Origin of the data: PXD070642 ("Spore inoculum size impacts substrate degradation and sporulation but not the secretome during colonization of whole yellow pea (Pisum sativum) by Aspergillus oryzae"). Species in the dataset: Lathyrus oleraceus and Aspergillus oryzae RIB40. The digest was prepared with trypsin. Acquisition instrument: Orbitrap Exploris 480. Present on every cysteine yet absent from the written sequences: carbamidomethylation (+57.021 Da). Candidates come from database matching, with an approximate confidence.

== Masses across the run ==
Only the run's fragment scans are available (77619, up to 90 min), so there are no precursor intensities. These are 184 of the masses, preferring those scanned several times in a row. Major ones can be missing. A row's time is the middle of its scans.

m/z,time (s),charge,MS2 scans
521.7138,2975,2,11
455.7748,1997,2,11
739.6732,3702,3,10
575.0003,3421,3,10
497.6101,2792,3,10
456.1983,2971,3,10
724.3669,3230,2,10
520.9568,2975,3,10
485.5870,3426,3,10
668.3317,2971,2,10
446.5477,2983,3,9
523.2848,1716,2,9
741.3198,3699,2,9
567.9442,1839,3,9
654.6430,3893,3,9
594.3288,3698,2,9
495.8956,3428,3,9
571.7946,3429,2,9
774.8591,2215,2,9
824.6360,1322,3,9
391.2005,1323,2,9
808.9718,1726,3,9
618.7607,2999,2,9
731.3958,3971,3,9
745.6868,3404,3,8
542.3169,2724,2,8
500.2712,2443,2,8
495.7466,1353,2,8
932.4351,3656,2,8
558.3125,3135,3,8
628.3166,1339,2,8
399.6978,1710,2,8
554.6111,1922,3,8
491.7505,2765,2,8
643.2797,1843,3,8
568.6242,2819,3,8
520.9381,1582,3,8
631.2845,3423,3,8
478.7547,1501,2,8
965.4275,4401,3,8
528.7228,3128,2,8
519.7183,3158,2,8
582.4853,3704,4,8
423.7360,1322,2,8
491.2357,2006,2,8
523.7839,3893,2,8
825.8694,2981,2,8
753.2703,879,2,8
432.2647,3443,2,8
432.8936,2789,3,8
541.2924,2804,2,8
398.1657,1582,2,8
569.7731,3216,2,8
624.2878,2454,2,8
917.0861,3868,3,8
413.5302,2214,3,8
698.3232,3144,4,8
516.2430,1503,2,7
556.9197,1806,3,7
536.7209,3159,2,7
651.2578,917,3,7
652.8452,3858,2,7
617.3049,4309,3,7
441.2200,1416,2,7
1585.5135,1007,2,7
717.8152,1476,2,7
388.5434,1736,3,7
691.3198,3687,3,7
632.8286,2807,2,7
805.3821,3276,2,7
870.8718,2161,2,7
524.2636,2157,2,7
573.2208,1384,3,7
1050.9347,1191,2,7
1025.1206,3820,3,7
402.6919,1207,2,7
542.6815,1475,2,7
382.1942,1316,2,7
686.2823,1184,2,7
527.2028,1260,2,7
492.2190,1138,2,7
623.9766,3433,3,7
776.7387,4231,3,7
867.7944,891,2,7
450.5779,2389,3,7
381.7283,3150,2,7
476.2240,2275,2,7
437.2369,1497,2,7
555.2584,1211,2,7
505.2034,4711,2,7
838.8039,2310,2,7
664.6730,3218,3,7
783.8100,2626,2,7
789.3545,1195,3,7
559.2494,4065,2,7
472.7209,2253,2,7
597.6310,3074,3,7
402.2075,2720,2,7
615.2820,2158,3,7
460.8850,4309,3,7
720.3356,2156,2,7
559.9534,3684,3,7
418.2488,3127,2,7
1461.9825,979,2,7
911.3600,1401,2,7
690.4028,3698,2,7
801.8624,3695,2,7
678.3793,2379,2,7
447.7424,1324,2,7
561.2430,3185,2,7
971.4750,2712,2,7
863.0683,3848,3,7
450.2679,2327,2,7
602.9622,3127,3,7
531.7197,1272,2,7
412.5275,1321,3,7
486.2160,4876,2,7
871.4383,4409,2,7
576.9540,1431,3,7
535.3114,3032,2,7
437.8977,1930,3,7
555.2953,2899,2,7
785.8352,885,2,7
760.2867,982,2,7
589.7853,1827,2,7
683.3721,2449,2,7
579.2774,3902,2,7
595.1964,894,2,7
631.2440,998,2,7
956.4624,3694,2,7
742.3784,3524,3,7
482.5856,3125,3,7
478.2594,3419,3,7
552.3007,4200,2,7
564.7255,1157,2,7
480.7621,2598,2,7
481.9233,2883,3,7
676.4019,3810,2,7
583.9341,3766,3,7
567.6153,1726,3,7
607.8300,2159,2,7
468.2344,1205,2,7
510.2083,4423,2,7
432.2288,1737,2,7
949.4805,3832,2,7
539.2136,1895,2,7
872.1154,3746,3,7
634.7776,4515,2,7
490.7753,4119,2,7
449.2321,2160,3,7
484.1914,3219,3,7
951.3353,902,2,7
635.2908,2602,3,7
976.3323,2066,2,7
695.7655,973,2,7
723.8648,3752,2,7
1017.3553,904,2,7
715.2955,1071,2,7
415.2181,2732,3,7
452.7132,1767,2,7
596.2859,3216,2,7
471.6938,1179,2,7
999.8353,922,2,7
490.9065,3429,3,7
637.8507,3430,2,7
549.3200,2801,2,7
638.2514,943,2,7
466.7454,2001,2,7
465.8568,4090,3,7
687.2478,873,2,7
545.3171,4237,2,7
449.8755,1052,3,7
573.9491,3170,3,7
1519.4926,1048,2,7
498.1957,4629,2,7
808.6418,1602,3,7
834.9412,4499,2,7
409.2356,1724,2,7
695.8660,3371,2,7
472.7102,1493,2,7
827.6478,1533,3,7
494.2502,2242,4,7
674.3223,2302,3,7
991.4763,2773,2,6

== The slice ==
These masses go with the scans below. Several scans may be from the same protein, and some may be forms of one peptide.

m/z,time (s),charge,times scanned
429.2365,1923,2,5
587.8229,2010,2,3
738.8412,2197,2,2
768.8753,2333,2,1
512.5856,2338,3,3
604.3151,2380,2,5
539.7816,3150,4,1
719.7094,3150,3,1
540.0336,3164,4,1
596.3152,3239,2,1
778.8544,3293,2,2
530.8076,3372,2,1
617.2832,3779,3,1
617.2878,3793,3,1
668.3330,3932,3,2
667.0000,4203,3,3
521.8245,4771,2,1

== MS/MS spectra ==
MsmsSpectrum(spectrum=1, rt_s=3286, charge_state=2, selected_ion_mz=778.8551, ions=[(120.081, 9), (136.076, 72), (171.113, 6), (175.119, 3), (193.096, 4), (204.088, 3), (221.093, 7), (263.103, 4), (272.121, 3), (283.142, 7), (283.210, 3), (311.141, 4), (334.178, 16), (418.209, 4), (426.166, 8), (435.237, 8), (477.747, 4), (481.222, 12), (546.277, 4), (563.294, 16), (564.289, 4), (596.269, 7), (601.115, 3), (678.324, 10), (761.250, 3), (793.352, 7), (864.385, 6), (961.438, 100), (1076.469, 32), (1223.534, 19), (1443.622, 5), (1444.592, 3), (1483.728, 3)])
Peak annotations: y(1) (175.119), y(3) (435.237), y(4) (563.294), y(5) (678.324), y(6) (793.352), y(7) (864.385), y(8) (961.438), y(8)++ (481.222), y(9) (1076.469), y(10) (1223.534), y(12) (1443.622), b(2) (171.113), b(3) (334.178), b(5) (596.269), y(3)-NH3 (418.209), int. GY-CO (193.096), int. GY (221.093), int. FD (263.103), int. YF (311.141), int. YFD (426.166), imm. F (120.081), imm. Y (136.076)
Putative IDs:
1. LGYFDPADDQPYR [high]
Source protein: Probable exo-1,4-beta-xylosidase bxlB (bxlB, Q2TYT2)

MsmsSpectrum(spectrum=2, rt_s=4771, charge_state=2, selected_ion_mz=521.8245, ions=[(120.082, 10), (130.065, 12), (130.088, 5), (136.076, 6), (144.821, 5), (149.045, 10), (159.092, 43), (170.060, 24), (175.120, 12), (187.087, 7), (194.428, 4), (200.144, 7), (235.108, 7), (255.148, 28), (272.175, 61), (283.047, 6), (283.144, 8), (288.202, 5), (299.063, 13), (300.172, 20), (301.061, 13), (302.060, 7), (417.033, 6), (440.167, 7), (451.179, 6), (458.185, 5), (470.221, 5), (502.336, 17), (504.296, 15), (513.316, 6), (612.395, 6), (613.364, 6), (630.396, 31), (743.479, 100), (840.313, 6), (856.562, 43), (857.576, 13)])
Peak annotations: y(1) (175.120), y(2) (288.202), y(4) (502.336), y(5) (630.396), y(6) (743.479), y(7) (856.562), b(2) (300.172), y(5)-NH3 (613.364), a(2) (272.175), p-NH3++ (513.316), imm. W (159.092)
Putative IDs:
1. WLLQTLLR [high]
Source protein: Probable exo-1,4-beta-xylosidase bxlB (bxlB, Q2TYT2)

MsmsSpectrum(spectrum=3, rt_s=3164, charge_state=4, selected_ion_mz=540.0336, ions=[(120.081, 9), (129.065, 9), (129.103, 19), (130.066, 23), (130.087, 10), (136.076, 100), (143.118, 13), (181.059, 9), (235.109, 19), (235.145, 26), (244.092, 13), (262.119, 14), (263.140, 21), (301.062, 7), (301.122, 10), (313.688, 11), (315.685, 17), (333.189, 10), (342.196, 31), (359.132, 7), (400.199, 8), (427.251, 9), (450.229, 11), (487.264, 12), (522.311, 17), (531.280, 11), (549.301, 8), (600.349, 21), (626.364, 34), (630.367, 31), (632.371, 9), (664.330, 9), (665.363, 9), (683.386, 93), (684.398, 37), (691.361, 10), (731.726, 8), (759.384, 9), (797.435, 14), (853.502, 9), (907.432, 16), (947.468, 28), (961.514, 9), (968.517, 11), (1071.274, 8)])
Peak annotations: y(5) (626.364), y(5)++ (313.688), y(6) (683.386), y(6)++ (342.196), y(8) (853.502), y(8)++ (427.251), y(9) (968.517), y(13)++ (691.361), y(15)++ (797.435), b(2) (263.140), b(8) (947.468), y(1)-H2O (129.103), y(1)-NH3 (130.087), y(6)-H2O++ (333.189), a(2) (235.145), int. QD (244.092), int. VYH (400.199), imm. Y (136.076)
Putative IDs:
1. YVYHLVDGLQDGIGPERPK via the M+1 peak [fairly high]
Source protein: Probable exo-1,4-beta-xylosidase bxlB (bxlB, Q2TYT2)

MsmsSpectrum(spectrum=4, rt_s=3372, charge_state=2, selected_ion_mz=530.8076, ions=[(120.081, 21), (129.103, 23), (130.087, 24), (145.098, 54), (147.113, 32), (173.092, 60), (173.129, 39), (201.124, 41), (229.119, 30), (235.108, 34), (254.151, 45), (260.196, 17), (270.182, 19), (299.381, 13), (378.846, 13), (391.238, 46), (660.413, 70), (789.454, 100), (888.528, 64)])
Peak annotations: y(1) (147.113), y(2) (260.196), y(3) (391.238), y(6) (660.413), y(7) (789.454), y(8) (888.528), b(2) (173.092), y(1)-H2O (129.103), y(1)-NH3 (130.087), b(3)-H2O (254.151), a(2) (145.098), int. TV-CO (173.129), int. TV (201.124), int. VE (229.119), int. GIV (270.182)
Putative IDs:
1. ATVEGIVMLK [high]
Source protein: Probable exo-1,4-beta-xylosidase bxlB (bxlB, Q2TYT2)

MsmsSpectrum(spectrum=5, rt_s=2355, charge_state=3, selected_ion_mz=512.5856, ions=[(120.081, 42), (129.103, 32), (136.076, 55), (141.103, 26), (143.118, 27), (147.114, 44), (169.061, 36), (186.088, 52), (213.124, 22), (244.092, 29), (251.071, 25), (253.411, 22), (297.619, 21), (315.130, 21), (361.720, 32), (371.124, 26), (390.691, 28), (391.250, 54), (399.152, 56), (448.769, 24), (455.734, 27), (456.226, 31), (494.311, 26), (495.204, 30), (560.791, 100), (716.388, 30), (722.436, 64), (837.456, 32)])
Peak annotations: y(6) (722.436), y(6)++ (361.720), y(7) (837.456), y(10)++ (560.791), b(2) (186.088), b(3) (315.130), b(2)-NH3 (169.061), b(4)-NH3 (399.152)
Putative IDs:
1. GQETPGEDPLHLSR [fairly high]
Source protein: Probable exo-1,4-beta-xylosidase bxlB (bxlB, Q2TYT2)

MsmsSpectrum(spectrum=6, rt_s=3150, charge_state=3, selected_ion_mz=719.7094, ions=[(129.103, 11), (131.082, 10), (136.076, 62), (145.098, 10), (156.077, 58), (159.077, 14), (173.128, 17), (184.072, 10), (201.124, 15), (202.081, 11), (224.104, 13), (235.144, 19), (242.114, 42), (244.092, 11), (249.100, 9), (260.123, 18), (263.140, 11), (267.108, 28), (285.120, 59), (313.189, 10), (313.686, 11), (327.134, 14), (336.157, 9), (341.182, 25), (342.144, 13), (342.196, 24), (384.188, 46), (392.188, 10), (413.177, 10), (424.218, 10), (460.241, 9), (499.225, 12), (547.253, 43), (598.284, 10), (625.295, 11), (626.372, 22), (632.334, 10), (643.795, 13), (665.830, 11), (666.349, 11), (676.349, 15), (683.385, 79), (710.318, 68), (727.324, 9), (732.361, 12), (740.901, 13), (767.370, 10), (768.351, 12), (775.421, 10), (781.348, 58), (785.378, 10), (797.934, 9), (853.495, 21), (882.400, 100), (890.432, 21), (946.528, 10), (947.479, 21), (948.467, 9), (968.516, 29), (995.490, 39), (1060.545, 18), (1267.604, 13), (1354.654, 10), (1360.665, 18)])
Peak annotations: y(5) (626.372), y(5)++ (313.686), y(6) (683.385), y(6)++ (342.196), y(8) (853.495), y(9) (968.516), y(14)++ (740.901), b(2) (263.140), b(5) (676.349), b(6) (775.421), b(7) (890.432), b(8) (947.479), b(9) (1060.545), b(12) (1360.665), y(1)-H2O (129.103), y(6)-NH3 (666.349), b(11)-NH3++ (643.795), b(17)-NH3++ (948.467), a(2) (235.144), imm. Y (136.076)
Putative IDs:
1. YVYHLVDGLQDGIGPERPK via the M+1 peak [high]
Source protein: Probable exo-1,4-beta-xylosidase bxlB (bxlB, Q2TYT2)

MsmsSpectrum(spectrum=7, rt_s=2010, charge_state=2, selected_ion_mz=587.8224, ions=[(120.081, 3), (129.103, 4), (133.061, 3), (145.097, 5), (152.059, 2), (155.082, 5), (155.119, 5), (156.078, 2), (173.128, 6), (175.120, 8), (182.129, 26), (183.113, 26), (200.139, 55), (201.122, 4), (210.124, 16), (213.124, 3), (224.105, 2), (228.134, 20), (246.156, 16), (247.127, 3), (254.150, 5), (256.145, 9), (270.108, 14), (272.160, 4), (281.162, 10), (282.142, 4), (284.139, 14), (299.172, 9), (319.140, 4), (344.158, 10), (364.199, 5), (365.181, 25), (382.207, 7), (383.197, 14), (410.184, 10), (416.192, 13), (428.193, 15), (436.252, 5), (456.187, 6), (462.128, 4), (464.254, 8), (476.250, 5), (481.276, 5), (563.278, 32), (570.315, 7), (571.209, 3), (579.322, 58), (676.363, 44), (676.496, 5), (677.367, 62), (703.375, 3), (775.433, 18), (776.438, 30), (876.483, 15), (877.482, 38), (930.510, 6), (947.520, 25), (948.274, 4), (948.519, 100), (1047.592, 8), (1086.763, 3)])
Peak annotations: y(1) (175.120), y(2) (246.156), y(4) (476.250), y(5) (563.278), y(5)++ (282.142), y(6) (676.363), y(7) (775.433), y(8) (876.483), y(9) (947.520), b(2) (228.134), b(3) (299.172), b(2)-H2O (210.124), b(3)-H2O (281.162), b(4)-H2O (382.207), b(4)-NH3 (383.197), b(5)-H2O (481.276), a(2) (200.139), p-NH3++ (579.322), int. TV-CO (173.128), int. TV-H2O (183.113), int. TV (201.122), int. VAT-H2O (254.150), int. VAT (272.160)
Putative IDs:
1. QVATVISTEAR [high]
Source protein: Probable exo-1,4-beta-xylosidase bxlB (bxlB, Q2TYT2)

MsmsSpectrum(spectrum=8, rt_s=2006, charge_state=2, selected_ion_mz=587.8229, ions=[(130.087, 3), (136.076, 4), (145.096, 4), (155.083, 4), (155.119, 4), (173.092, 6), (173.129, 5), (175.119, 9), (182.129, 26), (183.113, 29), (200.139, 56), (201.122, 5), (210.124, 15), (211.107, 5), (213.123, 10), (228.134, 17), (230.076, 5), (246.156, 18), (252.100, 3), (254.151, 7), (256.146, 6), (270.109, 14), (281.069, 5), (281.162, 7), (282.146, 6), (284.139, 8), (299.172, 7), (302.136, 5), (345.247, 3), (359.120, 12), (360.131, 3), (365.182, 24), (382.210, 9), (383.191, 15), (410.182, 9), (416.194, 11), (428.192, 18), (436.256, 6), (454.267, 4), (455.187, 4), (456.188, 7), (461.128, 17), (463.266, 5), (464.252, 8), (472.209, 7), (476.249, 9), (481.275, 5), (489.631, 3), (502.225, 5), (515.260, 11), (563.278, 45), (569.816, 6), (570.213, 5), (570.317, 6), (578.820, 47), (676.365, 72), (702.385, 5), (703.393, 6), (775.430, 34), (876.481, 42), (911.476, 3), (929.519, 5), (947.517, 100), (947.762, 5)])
The same precursor as scan 7 and at about the same time. The peaks in common include scan 7's y(2), y(4), y(5), y(5)++, y(6), y(7), y(8) and y(9).
Peak annotations: y(1) (175.119), y(2) (246.156), y(4) (476.249), y(5) (563.278), y(5)++ (282.146), y(6) (676.365), y(7) (775.430), y(8) (876.481), y(9) (947.517), b(2) (228.134), b(3) (299.172), y(9)-H2O (929.519), b(2)-H2O (210.124), b(2)-NH3 (211.107), b(3)-H2O (281.162), b(4)-H2O (382.210), b(4)-NH3 (383.191), b(5)-H2O (481.275), b(9)-H2O (911.476), a(2) (200.139), p-H2O++ (578.820), int. AT-CO (145.096), int. AT-H2O (155.083), int. AT (173.092), int. TV-CO (173.129), int. TV-H2O (183.113), int. TV (201.122), int. TEA (302.136)
Putative IDs:
1. QVATVISTEAR [high]
Source protein: Probable exo-1,4-beta-xylosidase bxlB (bxlB, Q2TYT2)

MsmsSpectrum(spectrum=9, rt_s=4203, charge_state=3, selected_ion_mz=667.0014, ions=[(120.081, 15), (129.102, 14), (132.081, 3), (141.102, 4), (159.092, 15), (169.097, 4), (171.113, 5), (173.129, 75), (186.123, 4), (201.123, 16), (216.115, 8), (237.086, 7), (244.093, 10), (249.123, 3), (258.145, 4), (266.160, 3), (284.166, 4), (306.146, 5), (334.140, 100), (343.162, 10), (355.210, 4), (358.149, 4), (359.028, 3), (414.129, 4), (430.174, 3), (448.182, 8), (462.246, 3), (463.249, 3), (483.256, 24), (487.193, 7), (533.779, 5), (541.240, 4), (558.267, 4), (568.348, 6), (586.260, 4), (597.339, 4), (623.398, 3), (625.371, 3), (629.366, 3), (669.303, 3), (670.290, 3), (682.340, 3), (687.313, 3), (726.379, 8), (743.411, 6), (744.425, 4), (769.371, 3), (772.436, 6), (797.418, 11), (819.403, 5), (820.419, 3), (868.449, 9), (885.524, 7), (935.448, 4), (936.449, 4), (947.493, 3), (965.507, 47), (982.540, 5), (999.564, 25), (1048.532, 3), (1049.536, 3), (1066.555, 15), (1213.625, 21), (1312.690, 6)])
Peak annotations: y(3) (355.210), y(5) (597.339), y(6) (726.379), y(7) (797.418), y(8) (868.449), y(9) (965.507), y(9)++ (483.256), y(10) (1066.555), y(10)++ (533.779), y(11) (1213.625), y(12) (1312.690), b(2) (201.123), b(3) (258.145), b(5) (558.267), b(6) (687.313), y(1)-H2O (129.102), y(2)-H2O (266.160), y(9)-H2O (947.493), y(10)-H2O (1048.532), y(10)-NH3 (1049.536), b(5)-NH3 (541.240), b(6)-H2O (669.303), b(6)-NH3 (670.290), a(2) (173.129), int. PA-CO (141.102), int. PA (169.097), int. IG (171.113), int. NE (244.093), int. FT (249.123), int. NEV (343.162), int. GWN (358.149), int. WNE (430.174), int. GWNE (487.193), imm. F (120.081), imm. W (159.092)
Putative IDs:
1. SIGWNEVFTPAAEELAHK [high]
Source protein: Probable exo-1,4-beta-xylosidase bxlB (bxlB, Q2TYT2)

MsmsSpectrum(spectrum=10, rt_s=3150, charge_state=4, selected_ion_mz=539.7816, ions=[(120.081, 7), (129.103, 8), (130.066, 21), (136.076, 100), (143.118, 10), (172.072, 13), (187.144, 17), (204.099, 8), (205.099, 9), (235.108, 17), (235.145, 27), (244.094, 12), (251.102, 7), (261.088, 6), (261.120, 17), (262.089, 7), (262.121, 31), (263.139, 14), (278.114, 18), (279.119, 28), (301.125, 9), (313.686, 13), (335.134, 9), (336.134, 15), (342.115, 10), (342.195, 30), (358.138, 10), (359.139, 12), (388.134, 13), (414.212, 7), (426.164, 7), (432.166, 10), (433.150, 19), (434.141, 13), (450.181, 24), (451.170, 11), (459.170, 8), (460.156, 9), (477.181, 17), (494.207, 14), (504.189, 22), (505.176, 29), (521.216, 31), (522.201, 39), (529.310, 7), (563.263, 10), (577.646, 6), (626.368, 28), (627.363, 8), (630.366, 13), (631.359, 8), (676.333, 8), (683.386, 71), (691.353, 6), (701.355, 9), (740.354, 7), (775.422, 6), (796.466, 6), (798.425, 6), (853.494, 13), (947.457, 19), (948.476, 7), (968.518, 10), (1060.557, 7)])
Peak annotations: y(4) (529.310), y(5) (626.368), y(5)++ (313.686), y(6) (683.386), y(6)++ (342.195), y(7) (796.466), y(8) (853.494), y(9) (968.518), y(13)++ (691.353), y(16)+++ (577.646), b(2) (263.139), b(4) (563.263), b(5) (676.333), b(6) (775.422), b(8) (947.457), b(9) (1060.557), y(1)-H2O (129.103), b(17)-NH3++ (948.476), a(2) (235.145), int. YHL (414.212), imm. Y (136.076)
Putative IDs:
1. YVYHLVDGLQDGIGPERPK [high]
Source protein: Probable exo-1,4-beta-xylosidase bxlB (bxlB, Q2TYT2)

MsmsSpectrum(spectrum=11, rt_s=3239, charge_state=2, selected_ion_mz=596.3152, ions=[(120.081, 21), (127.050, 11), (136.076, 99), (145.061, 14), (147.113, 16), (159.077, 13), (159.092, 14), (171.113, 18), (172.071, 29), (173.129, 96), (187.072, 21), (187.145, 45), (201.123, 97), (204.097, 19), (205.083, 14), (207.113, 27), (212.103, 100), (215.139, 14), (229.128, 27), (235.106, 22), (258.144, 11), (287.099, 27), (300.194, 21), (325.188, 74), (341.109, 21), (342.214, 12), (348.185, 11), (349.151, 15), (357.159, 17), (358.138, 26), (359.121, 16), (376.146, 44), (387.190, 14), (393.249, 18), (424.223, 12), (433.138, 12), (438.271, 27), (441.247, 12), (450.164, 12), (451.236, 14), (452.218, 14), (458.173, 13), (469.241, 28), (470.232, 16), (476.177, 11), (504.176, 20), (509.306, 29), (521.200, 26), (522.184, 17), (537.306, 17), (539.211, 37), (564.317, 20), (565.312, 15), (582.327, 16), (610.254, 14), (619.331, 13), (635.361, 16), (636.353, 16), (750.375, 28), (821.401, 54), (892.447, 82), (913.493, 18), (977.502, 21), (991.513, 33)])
Peak annotations: y(1) (147.113), y(5) (619.331), y(6) (750.375), y(7) (821.401), y(8) (892.447), y(9) (991.513), b(2) (201.123), b(3) (300.194), y(2)-H2O (258.144), y(3)-H2O (387.190), a(2) (173.129)
Putative IDs:
1. SLVAAMTLEEK [high]
Source protein: Probable exo-1,4-beta-xylosidase bxlB (bxlB, Q2TYT2)

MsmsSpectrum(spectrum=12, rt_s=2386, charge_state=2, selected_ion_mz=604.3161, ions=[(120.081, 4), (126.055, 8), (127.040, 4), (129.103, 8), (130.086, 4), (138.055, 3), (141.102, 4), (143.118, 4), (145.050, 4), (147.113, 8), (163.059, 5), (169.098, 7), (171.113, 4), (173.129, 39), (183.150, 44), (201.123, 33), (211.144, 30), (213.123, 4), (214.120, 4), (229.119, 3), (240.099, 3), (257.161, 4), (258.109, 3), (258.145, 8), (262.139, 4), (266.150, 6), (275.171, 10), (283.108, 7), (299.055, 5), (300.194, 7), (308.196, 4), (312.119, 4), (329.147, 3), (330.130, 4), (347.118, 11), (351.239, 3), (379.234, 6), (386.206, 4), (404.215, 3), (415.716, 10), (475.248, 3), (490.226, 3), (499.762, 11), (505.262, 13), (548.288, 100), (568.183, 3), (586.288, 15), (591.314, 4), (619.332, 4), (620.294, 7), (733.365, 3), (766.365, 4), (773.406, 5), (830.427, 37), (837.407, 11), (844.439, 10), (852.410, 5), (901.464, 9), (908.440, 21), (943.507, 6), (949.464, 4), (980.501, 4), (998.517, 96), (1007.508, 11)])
Compared with scan 11, the neutral mass is about 16.00 Da heavier. The peaks in common include scan 11's b(2), b(3), y(1) and y(5). Moved by the same mass: scan 11's y(6) to 766.365, y(7) to 837.407, y(8) to 908.440, y(9) to 1007.508.
Peak annotations: y(1) (147.113), y(5) (619.332), y(6) (766.365), y(7) (837.407), y(8) (908.440), y(9) (1007.508), b(2) (201.123), b(3) (300.194), y(1)-H2O (129.103), y(1)-NH3 (130.086), y(2)-H2O (258.145), y(7)-CH4SO (773.406), y(8)-CH4SO (844.439), y(9)-CH4SO (943.507), a(2) (173.129)
Putative IDs:
1. SLVAAM[Oxidation]TLEEK [high]
Source protein: Probable exo-1,4-beta-xylosidase bxlB (bxlB, Q2TYT2)

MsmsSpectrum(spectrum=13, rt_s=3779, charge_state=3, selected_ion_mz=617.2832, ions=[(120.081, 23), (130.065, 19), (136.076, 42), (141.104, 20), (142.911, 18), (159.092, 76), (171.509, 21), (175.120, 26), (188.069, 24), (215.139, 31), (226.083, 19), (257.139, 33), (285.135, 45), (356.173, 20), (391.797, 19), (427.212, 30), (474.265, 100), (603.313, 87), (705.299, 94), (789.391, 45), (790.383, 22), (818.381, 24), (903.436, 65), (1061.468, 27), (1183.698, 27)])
Peak annotations: y(1) (175.120), y(4) (474.265), y(5) (603.313), y(6) (789.391), y(7) (903.436), b(2) (285.135), b(3) (356.173), b(4) (427.212), b(6) (705.299), b(7) (818.381), b(9) (1061.468), a(2) (257.139), imm. F (120.081), imm. Y (136.076), imm. W (159.092)
Putative IDs:
1. HFAAYDLENWEGIER [fairly high]
Source protein: Probable exo-1,4-beta-xylosidase bxlB (bxlB, Q2TYT2)

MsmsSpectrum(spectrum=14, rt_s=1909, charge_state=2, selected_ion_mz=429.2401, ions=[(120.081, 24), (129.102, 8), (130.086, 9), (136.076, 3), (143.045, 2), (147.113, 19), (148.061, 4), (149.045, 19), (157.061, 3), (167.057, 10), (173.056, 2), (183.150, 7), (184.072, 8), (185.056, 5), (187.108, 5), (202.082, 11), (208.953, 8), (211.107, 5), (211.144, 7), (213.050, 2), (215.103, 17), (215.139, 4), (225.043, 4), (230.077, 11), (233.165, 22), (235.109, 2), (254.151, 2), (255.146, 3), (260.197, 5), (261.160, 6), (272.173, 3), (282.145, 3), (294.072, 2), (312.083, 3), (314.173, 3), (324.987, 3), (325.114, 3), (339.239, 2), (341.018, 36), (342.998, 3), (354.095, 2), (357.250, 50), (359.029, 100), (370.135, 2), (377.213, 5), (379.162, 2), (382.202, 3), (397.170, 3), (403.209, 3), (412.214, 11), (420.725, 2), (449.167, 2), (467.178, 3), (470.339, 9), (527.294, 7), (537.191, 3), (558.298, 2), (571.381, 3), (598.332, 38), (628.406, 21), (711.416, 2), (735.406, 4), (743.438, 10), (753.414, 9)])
Peak annotations: y(1) (147.113), y(2) (260.197), y(3) (357.250), y(4) (470.339), y(5) (571.381), y(6) (628.406), y(7) (743.438), b(2) (230.077), y(1)-H2O (129.102), y(1)-NH3 (130.086), y(3)-H2O (339.239), b(2)-NH3 (213.050), b(4)-H2O (370.135), a(2) (202.082), p-NH3++ (420.725)
Putative IDs:
1. NDGTLPLK [high]
Source protein: Probable exo-1,4-beta-xylosidase bxlB (bxlB, Q2TYT2)

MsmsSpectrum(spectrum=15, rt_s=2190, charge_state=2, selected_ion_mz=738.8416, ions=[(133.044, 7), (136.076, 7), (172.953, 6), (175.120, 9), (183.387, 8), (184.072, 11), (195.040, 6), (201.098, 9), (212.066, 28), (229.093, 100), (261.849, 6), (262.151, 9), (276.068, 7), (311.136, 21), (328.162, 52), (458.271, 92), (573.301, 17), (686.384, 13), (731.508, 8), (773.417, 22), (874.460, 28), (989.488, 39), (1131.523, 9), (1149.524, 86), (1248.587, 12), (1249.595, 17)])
Peak annotations: y(1) (175.120), y(2) (262.151), y(4) (458.271), y(5) (573.301), y(6) (686.384), y(7) (773.417), y(8) (874.460), y(9) (989.488), y(10) (1149.524), y(11) (1248.587), b(2) (229.093), b(3) (328.162), y(10)-H2O (1131.523), b(2)-NH3 (212.066), b(3)-NH3 (311.136), a(2) (201.098), imm. C(cam) (133.044), y(11) isotope (1249.595)
Putative IDs:
1. NNVCDTSLDPVSR [high]
Source protein: Probable exo-1,4-beta-xylosidase bxlB (bxlB, Q2TYT2)

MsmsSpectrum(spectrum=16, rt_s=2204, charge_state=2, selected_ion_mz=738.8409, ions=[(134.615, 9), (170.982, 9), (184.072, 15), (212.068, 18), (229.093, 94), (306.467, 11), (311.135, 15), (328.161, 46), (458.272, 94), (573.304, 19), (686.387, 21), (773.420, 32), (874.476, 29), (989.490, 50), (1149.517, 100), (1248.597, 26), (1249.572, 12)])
Same precursor as scan 15 and at about the same time. Shared peaks include scan 15's y(4), y(5), y(6), y(7), y(8), y(9), y(10) and y(11).
Peak annotations: y(4) (458.272), y(5) (573.304), y(6) (686.387), y(7) (773.420), y(8) (874.476), y(9) (989.490), y(10) (1149.517), y(11) (1248.597), b(2) (229.093), b(3) (328.161), b(2)-NH3 (212.068), b(3)-NH3 (311.135)
Putative IDs:
1. NNVCDTSLDPVSR [high]
Source protein: Probable exo-1,4-beta-xylosidase bxlB (bxlB, Q2TYT2)

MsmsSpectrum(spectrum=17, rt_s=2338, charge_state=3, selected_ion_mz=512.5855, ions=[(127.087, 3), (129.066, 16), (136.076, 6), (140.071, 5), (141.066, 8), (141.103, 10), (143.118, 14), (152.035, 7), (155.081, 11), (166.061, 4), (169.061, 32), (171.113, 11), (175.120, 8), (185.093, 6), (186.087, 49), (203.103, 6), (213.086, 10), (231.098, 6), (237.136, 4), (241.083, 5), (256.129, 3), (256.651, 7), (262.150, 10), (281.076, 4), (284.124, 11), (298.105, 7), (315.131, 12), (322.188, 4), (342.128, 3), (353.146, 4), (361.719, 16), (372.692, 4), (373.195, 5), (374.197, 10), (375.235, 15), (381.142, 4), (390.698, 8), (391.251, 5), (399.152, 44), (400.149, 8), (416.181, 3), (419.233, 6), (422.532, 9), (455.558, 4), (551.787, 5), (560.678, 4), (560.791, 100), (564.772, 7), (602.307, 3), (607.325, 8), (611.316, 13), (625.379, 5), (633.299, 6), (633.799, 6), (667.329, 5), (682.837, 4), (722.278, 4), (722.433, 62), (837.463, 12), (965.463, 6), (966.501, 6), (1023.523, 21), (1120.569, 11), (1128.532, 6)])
Same precursor as scan 5 and at about the same time. Shared peaks include that scan's b(2), b(3), y(6), y(6)++, y(7) and y(10)++.
Peak annotations: y(1) (175.120), y(2) (262.150), y(3) (375.235), y(4)++ (256.651), y(5) (625.379), y(6) (722.433), y(6)++ (361.719), y(7) (837.463), y(7)++ (419.233), y(8) (966.501), y(9) (1023.523), y(10) (1120.569), y(10)++ (560.791), y(11)++ (611.316), b(2) (186.087), b(3) (315.131), b(4) (416.181), y(10)-H2O++ (551.787), y(11)-H2O++ (602.307), y(12)-NH3++ (667.329), b(2)-NH3 (169.061), b(3)-NH3 (298.105), b(4)-NH3 (399.152), int. PG-CO (127.087), int. PG (155.081), int. DP-CO (185.093), int. ET-CO (203.103), int. DP (213.086), int. ET (231.098), int. TPG (256.129), int. PGE (284.124), int. EDP (342.128)
Putative IDs:
1. GQETPGEDPLHLSR [high]
Source protein: Probable exo-1,4-beta-xylosidase bxlB (bxlB, Q2TYT2)

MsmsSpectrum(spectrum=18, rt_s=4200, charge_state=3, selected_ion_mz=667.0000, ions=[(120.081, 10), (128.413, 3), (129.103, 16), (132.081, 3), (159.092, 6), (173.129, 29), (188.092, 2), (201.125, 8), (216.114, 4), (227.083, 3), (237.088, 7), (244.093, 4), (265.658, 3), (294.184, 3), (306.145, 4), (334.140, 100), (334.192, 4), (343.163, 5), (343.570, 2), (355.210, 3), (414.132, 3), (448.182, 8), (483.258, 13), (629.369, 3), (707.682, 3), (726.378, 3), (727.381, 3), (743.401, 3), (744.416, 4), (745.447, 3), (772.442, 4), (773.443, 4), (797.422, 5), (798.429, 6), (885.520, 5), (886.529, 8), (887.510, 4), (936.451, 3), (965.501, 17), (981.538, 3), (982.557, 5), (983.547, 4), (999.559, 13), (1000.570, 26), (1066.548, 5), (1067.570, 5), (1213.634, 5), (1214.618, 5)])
Same precursor as scan 9 and at about the same time. Recurring here: scan 9's b(2), y(3), y(6), y(7), y(9), y(9)++, y(10) and y(11).
Peak annotations: y(3) (355.210), y(6) (726.378), y(7) (797.422), y(9) (965.501), y(9)++ (483.258), y(10) (1066.548), y(11) (1213.634), b(2) (201.125), y(1)-H2O (129.103), a(2) (173.129), int. NEV (343.163), imm. F (120.081), imm. W (159.092)
Putative IDs:
1. SIGWNEVFTPAAEELAHK [fairly high]
Source protein: Probable exo-1,4-beta-xylosidase bxlB (bxlB, Q2TYT2)

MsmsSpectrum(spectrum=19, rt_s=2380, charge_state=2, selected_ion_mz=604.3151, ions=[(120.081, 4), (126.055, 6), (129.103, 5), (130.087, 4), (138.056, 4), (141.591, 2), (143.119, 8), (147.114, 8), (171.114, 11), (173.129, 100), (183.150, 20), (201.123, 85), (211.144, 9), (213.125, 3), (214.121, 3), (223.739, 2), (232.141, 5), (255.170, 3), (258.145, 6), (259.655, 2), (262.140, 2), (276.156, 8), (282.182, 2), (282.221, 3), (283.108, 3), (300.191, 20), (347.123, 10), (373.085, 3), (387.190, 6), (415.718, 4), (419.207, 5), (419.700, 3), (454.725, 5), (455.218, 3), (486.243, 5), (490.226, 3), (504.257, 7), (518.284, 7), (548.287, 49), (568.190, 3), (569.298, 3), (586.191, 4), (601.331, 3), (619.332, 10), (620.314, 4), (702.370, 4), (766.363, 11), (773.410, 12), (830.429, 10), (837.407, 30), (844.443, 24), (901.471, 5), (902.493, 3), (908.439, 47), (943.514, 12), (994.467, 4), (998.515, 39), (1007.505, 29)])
Same precursor as scan 12 and at about the same time. Shared peaks include scan 12's b(2), b(3), y(1), y(5), y(6), y(7), y(8) and y(9).
Peak annotations: y(1) (147.114), y(2) (276.156), y(4) (518.284), y(5) (619.332), y(6) (766.363), y(7) (837.407), y(7)++ (419.207), y(8) (908.439), y(8)++ (454.725), y(9) (1007.505), y(9)++ (504.257), b(2) (201.123), b(3) (300.191), y(1)-H2O (129.103), y(1)-NH3 (130.087), y(2)-H2O (258.145), y(3)-H2O (387.190), y(5)-H2O (601.331), y(6)-CH4SO (702.370), y(7)-CH4SO (773.410), y(8)-CH4SO (844.443), y(9)-CH4SO (943.514), b(3)-H2O (282.182), a(2) (173.129), int. VA-CO (143.119), int. VA (171.114)
Putative IDs:
1. SLVAAM[Oxidation]TLEEK [high]
Source protein: Probable exo-1,4-beta-xylosidase bxlB (bxlB, Q2TYT2)

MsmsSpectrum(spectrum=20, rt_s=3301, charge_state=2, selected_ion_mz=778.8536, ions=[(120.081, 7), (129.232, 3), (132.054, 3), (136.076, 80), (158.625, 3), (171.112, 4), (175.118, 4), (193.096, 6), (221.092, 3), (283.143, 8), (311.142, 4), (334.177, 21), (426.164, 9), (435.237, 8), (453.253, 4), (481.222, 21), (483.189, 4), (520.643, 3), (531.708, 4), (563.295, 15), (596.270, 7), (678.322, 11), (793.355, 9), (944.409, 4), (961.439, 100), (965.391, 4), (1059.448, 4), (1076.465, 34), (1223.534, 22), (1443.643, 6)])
Same precursor as scan 1 and at about the same time. Shared peaks include scan 1's y(3), y(4), y(5), y(6), y(8), y(8)++, y(9) and y(10).
Peak annotations: y(1) (175.118), y(3) (435.237), y(4) (563.295), y(5) (678.322), y(6) (793.355), y(8) (961.439), y(8)++ (481.222), y(9) (1076.465), y(10) (1223.534), b(2) (171.112), b(3) (334.177), b(5) (596.270), y(8)-NH3 (944.409), y(9)-NH3 (1059.448), int. GY-CO (193.096), int. GY (221.092), int. YF-CO (283.143), int. YF (311.142), int. YFD (426.164), int. GYFD (483.189), imm. F (120.081), imm. Y (136.076)
Putative IDs:
1. LGYFDPADDQPYR [high]
Source protein: Probable exo-1,4-beta-xylosidase bxlB (bxlB, Q2TYT2)

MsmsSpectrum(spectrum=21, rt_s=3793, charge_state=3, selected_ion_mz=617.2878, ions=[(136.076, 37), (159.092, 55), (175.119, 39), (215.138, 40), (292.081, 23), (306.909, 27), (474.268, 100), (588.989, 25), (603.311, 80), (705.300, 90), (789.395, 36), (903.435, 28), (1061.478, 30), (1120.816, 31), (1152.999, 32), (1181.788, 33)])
Same precursor as scan 13 and at about the same time. The peaks in common include scan 13's b(6), b(9), y(1), y(4), y(5), y(6) and y(7).
Peak annotations: y(1) (175.119), y(4) (474.268), y(5) (603.311), y(6) (789.395), y(7) (903.435), b(6) (705.300), b(9) (1061.478), imm. Y (136.076), imm. W (159.092)
Putative IDs:
1. HFAAYDLENWEGIER [fairly high]
Source protein: Probable exo-1,4-beta-xylosidase bxlB (bxlB, Q2TYT2)

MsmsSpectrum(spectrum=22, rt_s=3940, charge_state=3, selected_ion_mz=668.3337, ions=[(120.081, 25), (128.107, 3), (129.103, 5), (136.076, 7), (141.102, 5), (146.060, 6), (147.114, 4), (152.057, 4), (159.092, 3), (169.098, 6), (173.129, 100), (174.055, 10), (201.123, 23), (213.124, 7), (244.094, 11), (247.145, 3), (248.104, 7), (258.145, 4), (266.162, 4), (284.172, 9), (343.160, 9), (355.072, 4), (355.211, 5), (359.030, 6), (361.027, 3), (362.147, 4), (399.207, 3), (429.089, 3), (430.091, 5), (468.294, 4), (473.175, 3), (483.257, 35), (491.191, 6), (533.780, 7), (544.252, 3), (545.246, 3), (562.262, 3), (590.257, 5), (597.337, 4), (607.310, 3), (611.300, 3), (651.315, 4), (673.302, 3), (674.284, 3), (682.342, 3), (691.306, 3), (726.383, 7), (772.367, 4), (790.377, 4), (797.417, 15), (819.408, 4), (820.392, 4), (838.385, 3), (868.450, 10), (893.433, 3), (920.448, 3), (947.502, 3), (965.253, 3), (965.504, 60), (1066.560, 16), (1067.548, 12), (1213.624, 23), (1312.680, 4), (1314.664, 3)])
Relative to scan 9, this peptide measures about 4.00 Da heavier. Recurring here: scan 9's y(7), y(8), y(9), y(9)++, y(10), y(10)++, y(11) and y(12). Shifted by that mass: that scan's b(5) to 562.262, b(6) to 691.306.
Peak annotations: y(1) (147.114), y(2) (284.172), y(3) (355.211), y(4) (468.294), y(5) (597.337), y(6) (726.383), y(7) (797.417), y(7)++ (399.207), y(8) (868.450), y(9) (965.504), y(9)++ (483.257), y(10) (1066.560), y(10)++ (533.780), y(11) (1213.624), y(11)++ (607.310), y(12) (1312.680), b(2) (201.123), b(3) (258.145), b(5) (562.262), b(6) (691.306), b(7) (790.377), y(1)-H2O (129.103), y(2)-H2O (266.162), y(9)-H2O (947.502), y(16)-NH3++ (893.433), b(5)-H2O (544.252), b(6)-H2O (673.302), b(6)-NH3 (674.284), b(7)-H2O (772.367), a(2) (173.129), int. PA-CO (141.102), int. PA (169.098), int. NE (244.094), int. VF (247.145), int. GW[Trp->Kynurenin] (248.104), int. NEV (343.160), int. GW[Trp->Kynurenin]N (362.147), int. GW[Trp->Kynurenin]NE (491.191), int. PAAEEL (611.300), imm. F (120.081), imm. W (159.092)
Putative IDs:
1. SIGW[Trp->Kynurenin]NEVFTPAAEELAHK [fairly high]
Source protein: Probable exo-1,4-beta-xylosidase bxlB (bxlB, Q2TYT2)

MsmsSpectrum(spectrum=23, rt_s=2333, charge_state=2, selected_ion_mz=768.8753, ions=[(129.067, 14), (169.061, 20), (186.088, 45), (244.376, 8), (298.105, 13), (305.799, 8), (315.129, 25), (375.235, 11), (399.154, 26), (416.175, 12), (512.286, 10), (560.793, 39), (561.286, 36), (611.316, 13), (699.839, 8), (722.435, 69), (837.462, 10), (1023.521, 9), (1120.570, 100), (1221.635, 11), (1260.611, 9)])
Peak annotations: y(3) (375.235), y(4) (512.286), y(6) (722.435), y(7) (837.462), y(9) (1023.521), y(10) (1120.570), y(10)++ (560.793), y(11) (1221.635), y(11)++ (611.316), b(2) (186.088), b(3) (315.129), b(4) (416.175), b(2)-NH3 (169.061), b(3)-NH3 (298.105), b(4)-NH3 (399.154)
Putative IDs:
1. GQETPGEDPLHLSR via the M+1 peak [high]
Source protein: Probable exo-1,4-beta-xylosidase bxlB (bxlB, Q2TYT2)

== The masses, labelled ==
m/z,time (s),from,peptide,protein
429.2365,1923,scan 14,NDGTLPLK,bxlB
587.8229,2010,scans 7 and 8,QVATVISTEAR,bxlB
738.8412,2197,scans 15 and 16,NNVCDTSLDPVSR,bxlB
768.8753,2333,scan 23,GQETPGEDPLHLSR via the M+1 peak,bxlB
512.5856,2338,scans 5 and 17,GQETPGEDPLHLSR,bxlB
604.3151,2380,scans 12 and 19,SLVAAM[Oxidation]TLEEK,bxlB
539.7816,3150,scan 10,YVYHLVDGLQDGIGPERPK,bxlB
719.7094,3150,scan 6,YVYHLVDGLQDGIGPERPK via the M+1 peak,bxlB
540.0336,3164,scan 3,YVYHLVDGLQDGIGPERPK via the M+1 peak,bxlB
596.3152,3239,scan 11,SLVAAMTLEEK,bxlB
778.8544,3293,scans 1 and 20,LGYFDPADDQPYR,bxlB
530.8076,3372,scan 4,ATVEGIVMLK,bxlB
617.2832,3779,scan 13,HFAAYDLENWEGIER,bxlB
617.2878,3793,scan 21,HFAAYDLENWEGIER,bxlB
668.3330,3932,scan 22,SIGW[Trp->Kynurenin]NEVFTPAAEELAHK,bxlB
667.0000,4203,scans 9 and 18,SIGWNEVFTPAAEELAHK,bxlB
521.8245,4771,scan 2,WLLQTLLR,bxlB

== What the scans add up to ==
- Scans 1, 2, 3, 4, 5, 6, 7, 8, 9, 10, 11, 12, 13, 14, 15, 16, 17, 18, 19, 20, 21, 22 and 23: 11 peptides of Probable exo-1,4-beta-xylosidase bxlB (bxlB, Q2TYT2). These scans cover residues 59-71, 74-84, 150-160, 188-220, 227-241, 290-297 and 381-429 of its 797 residues.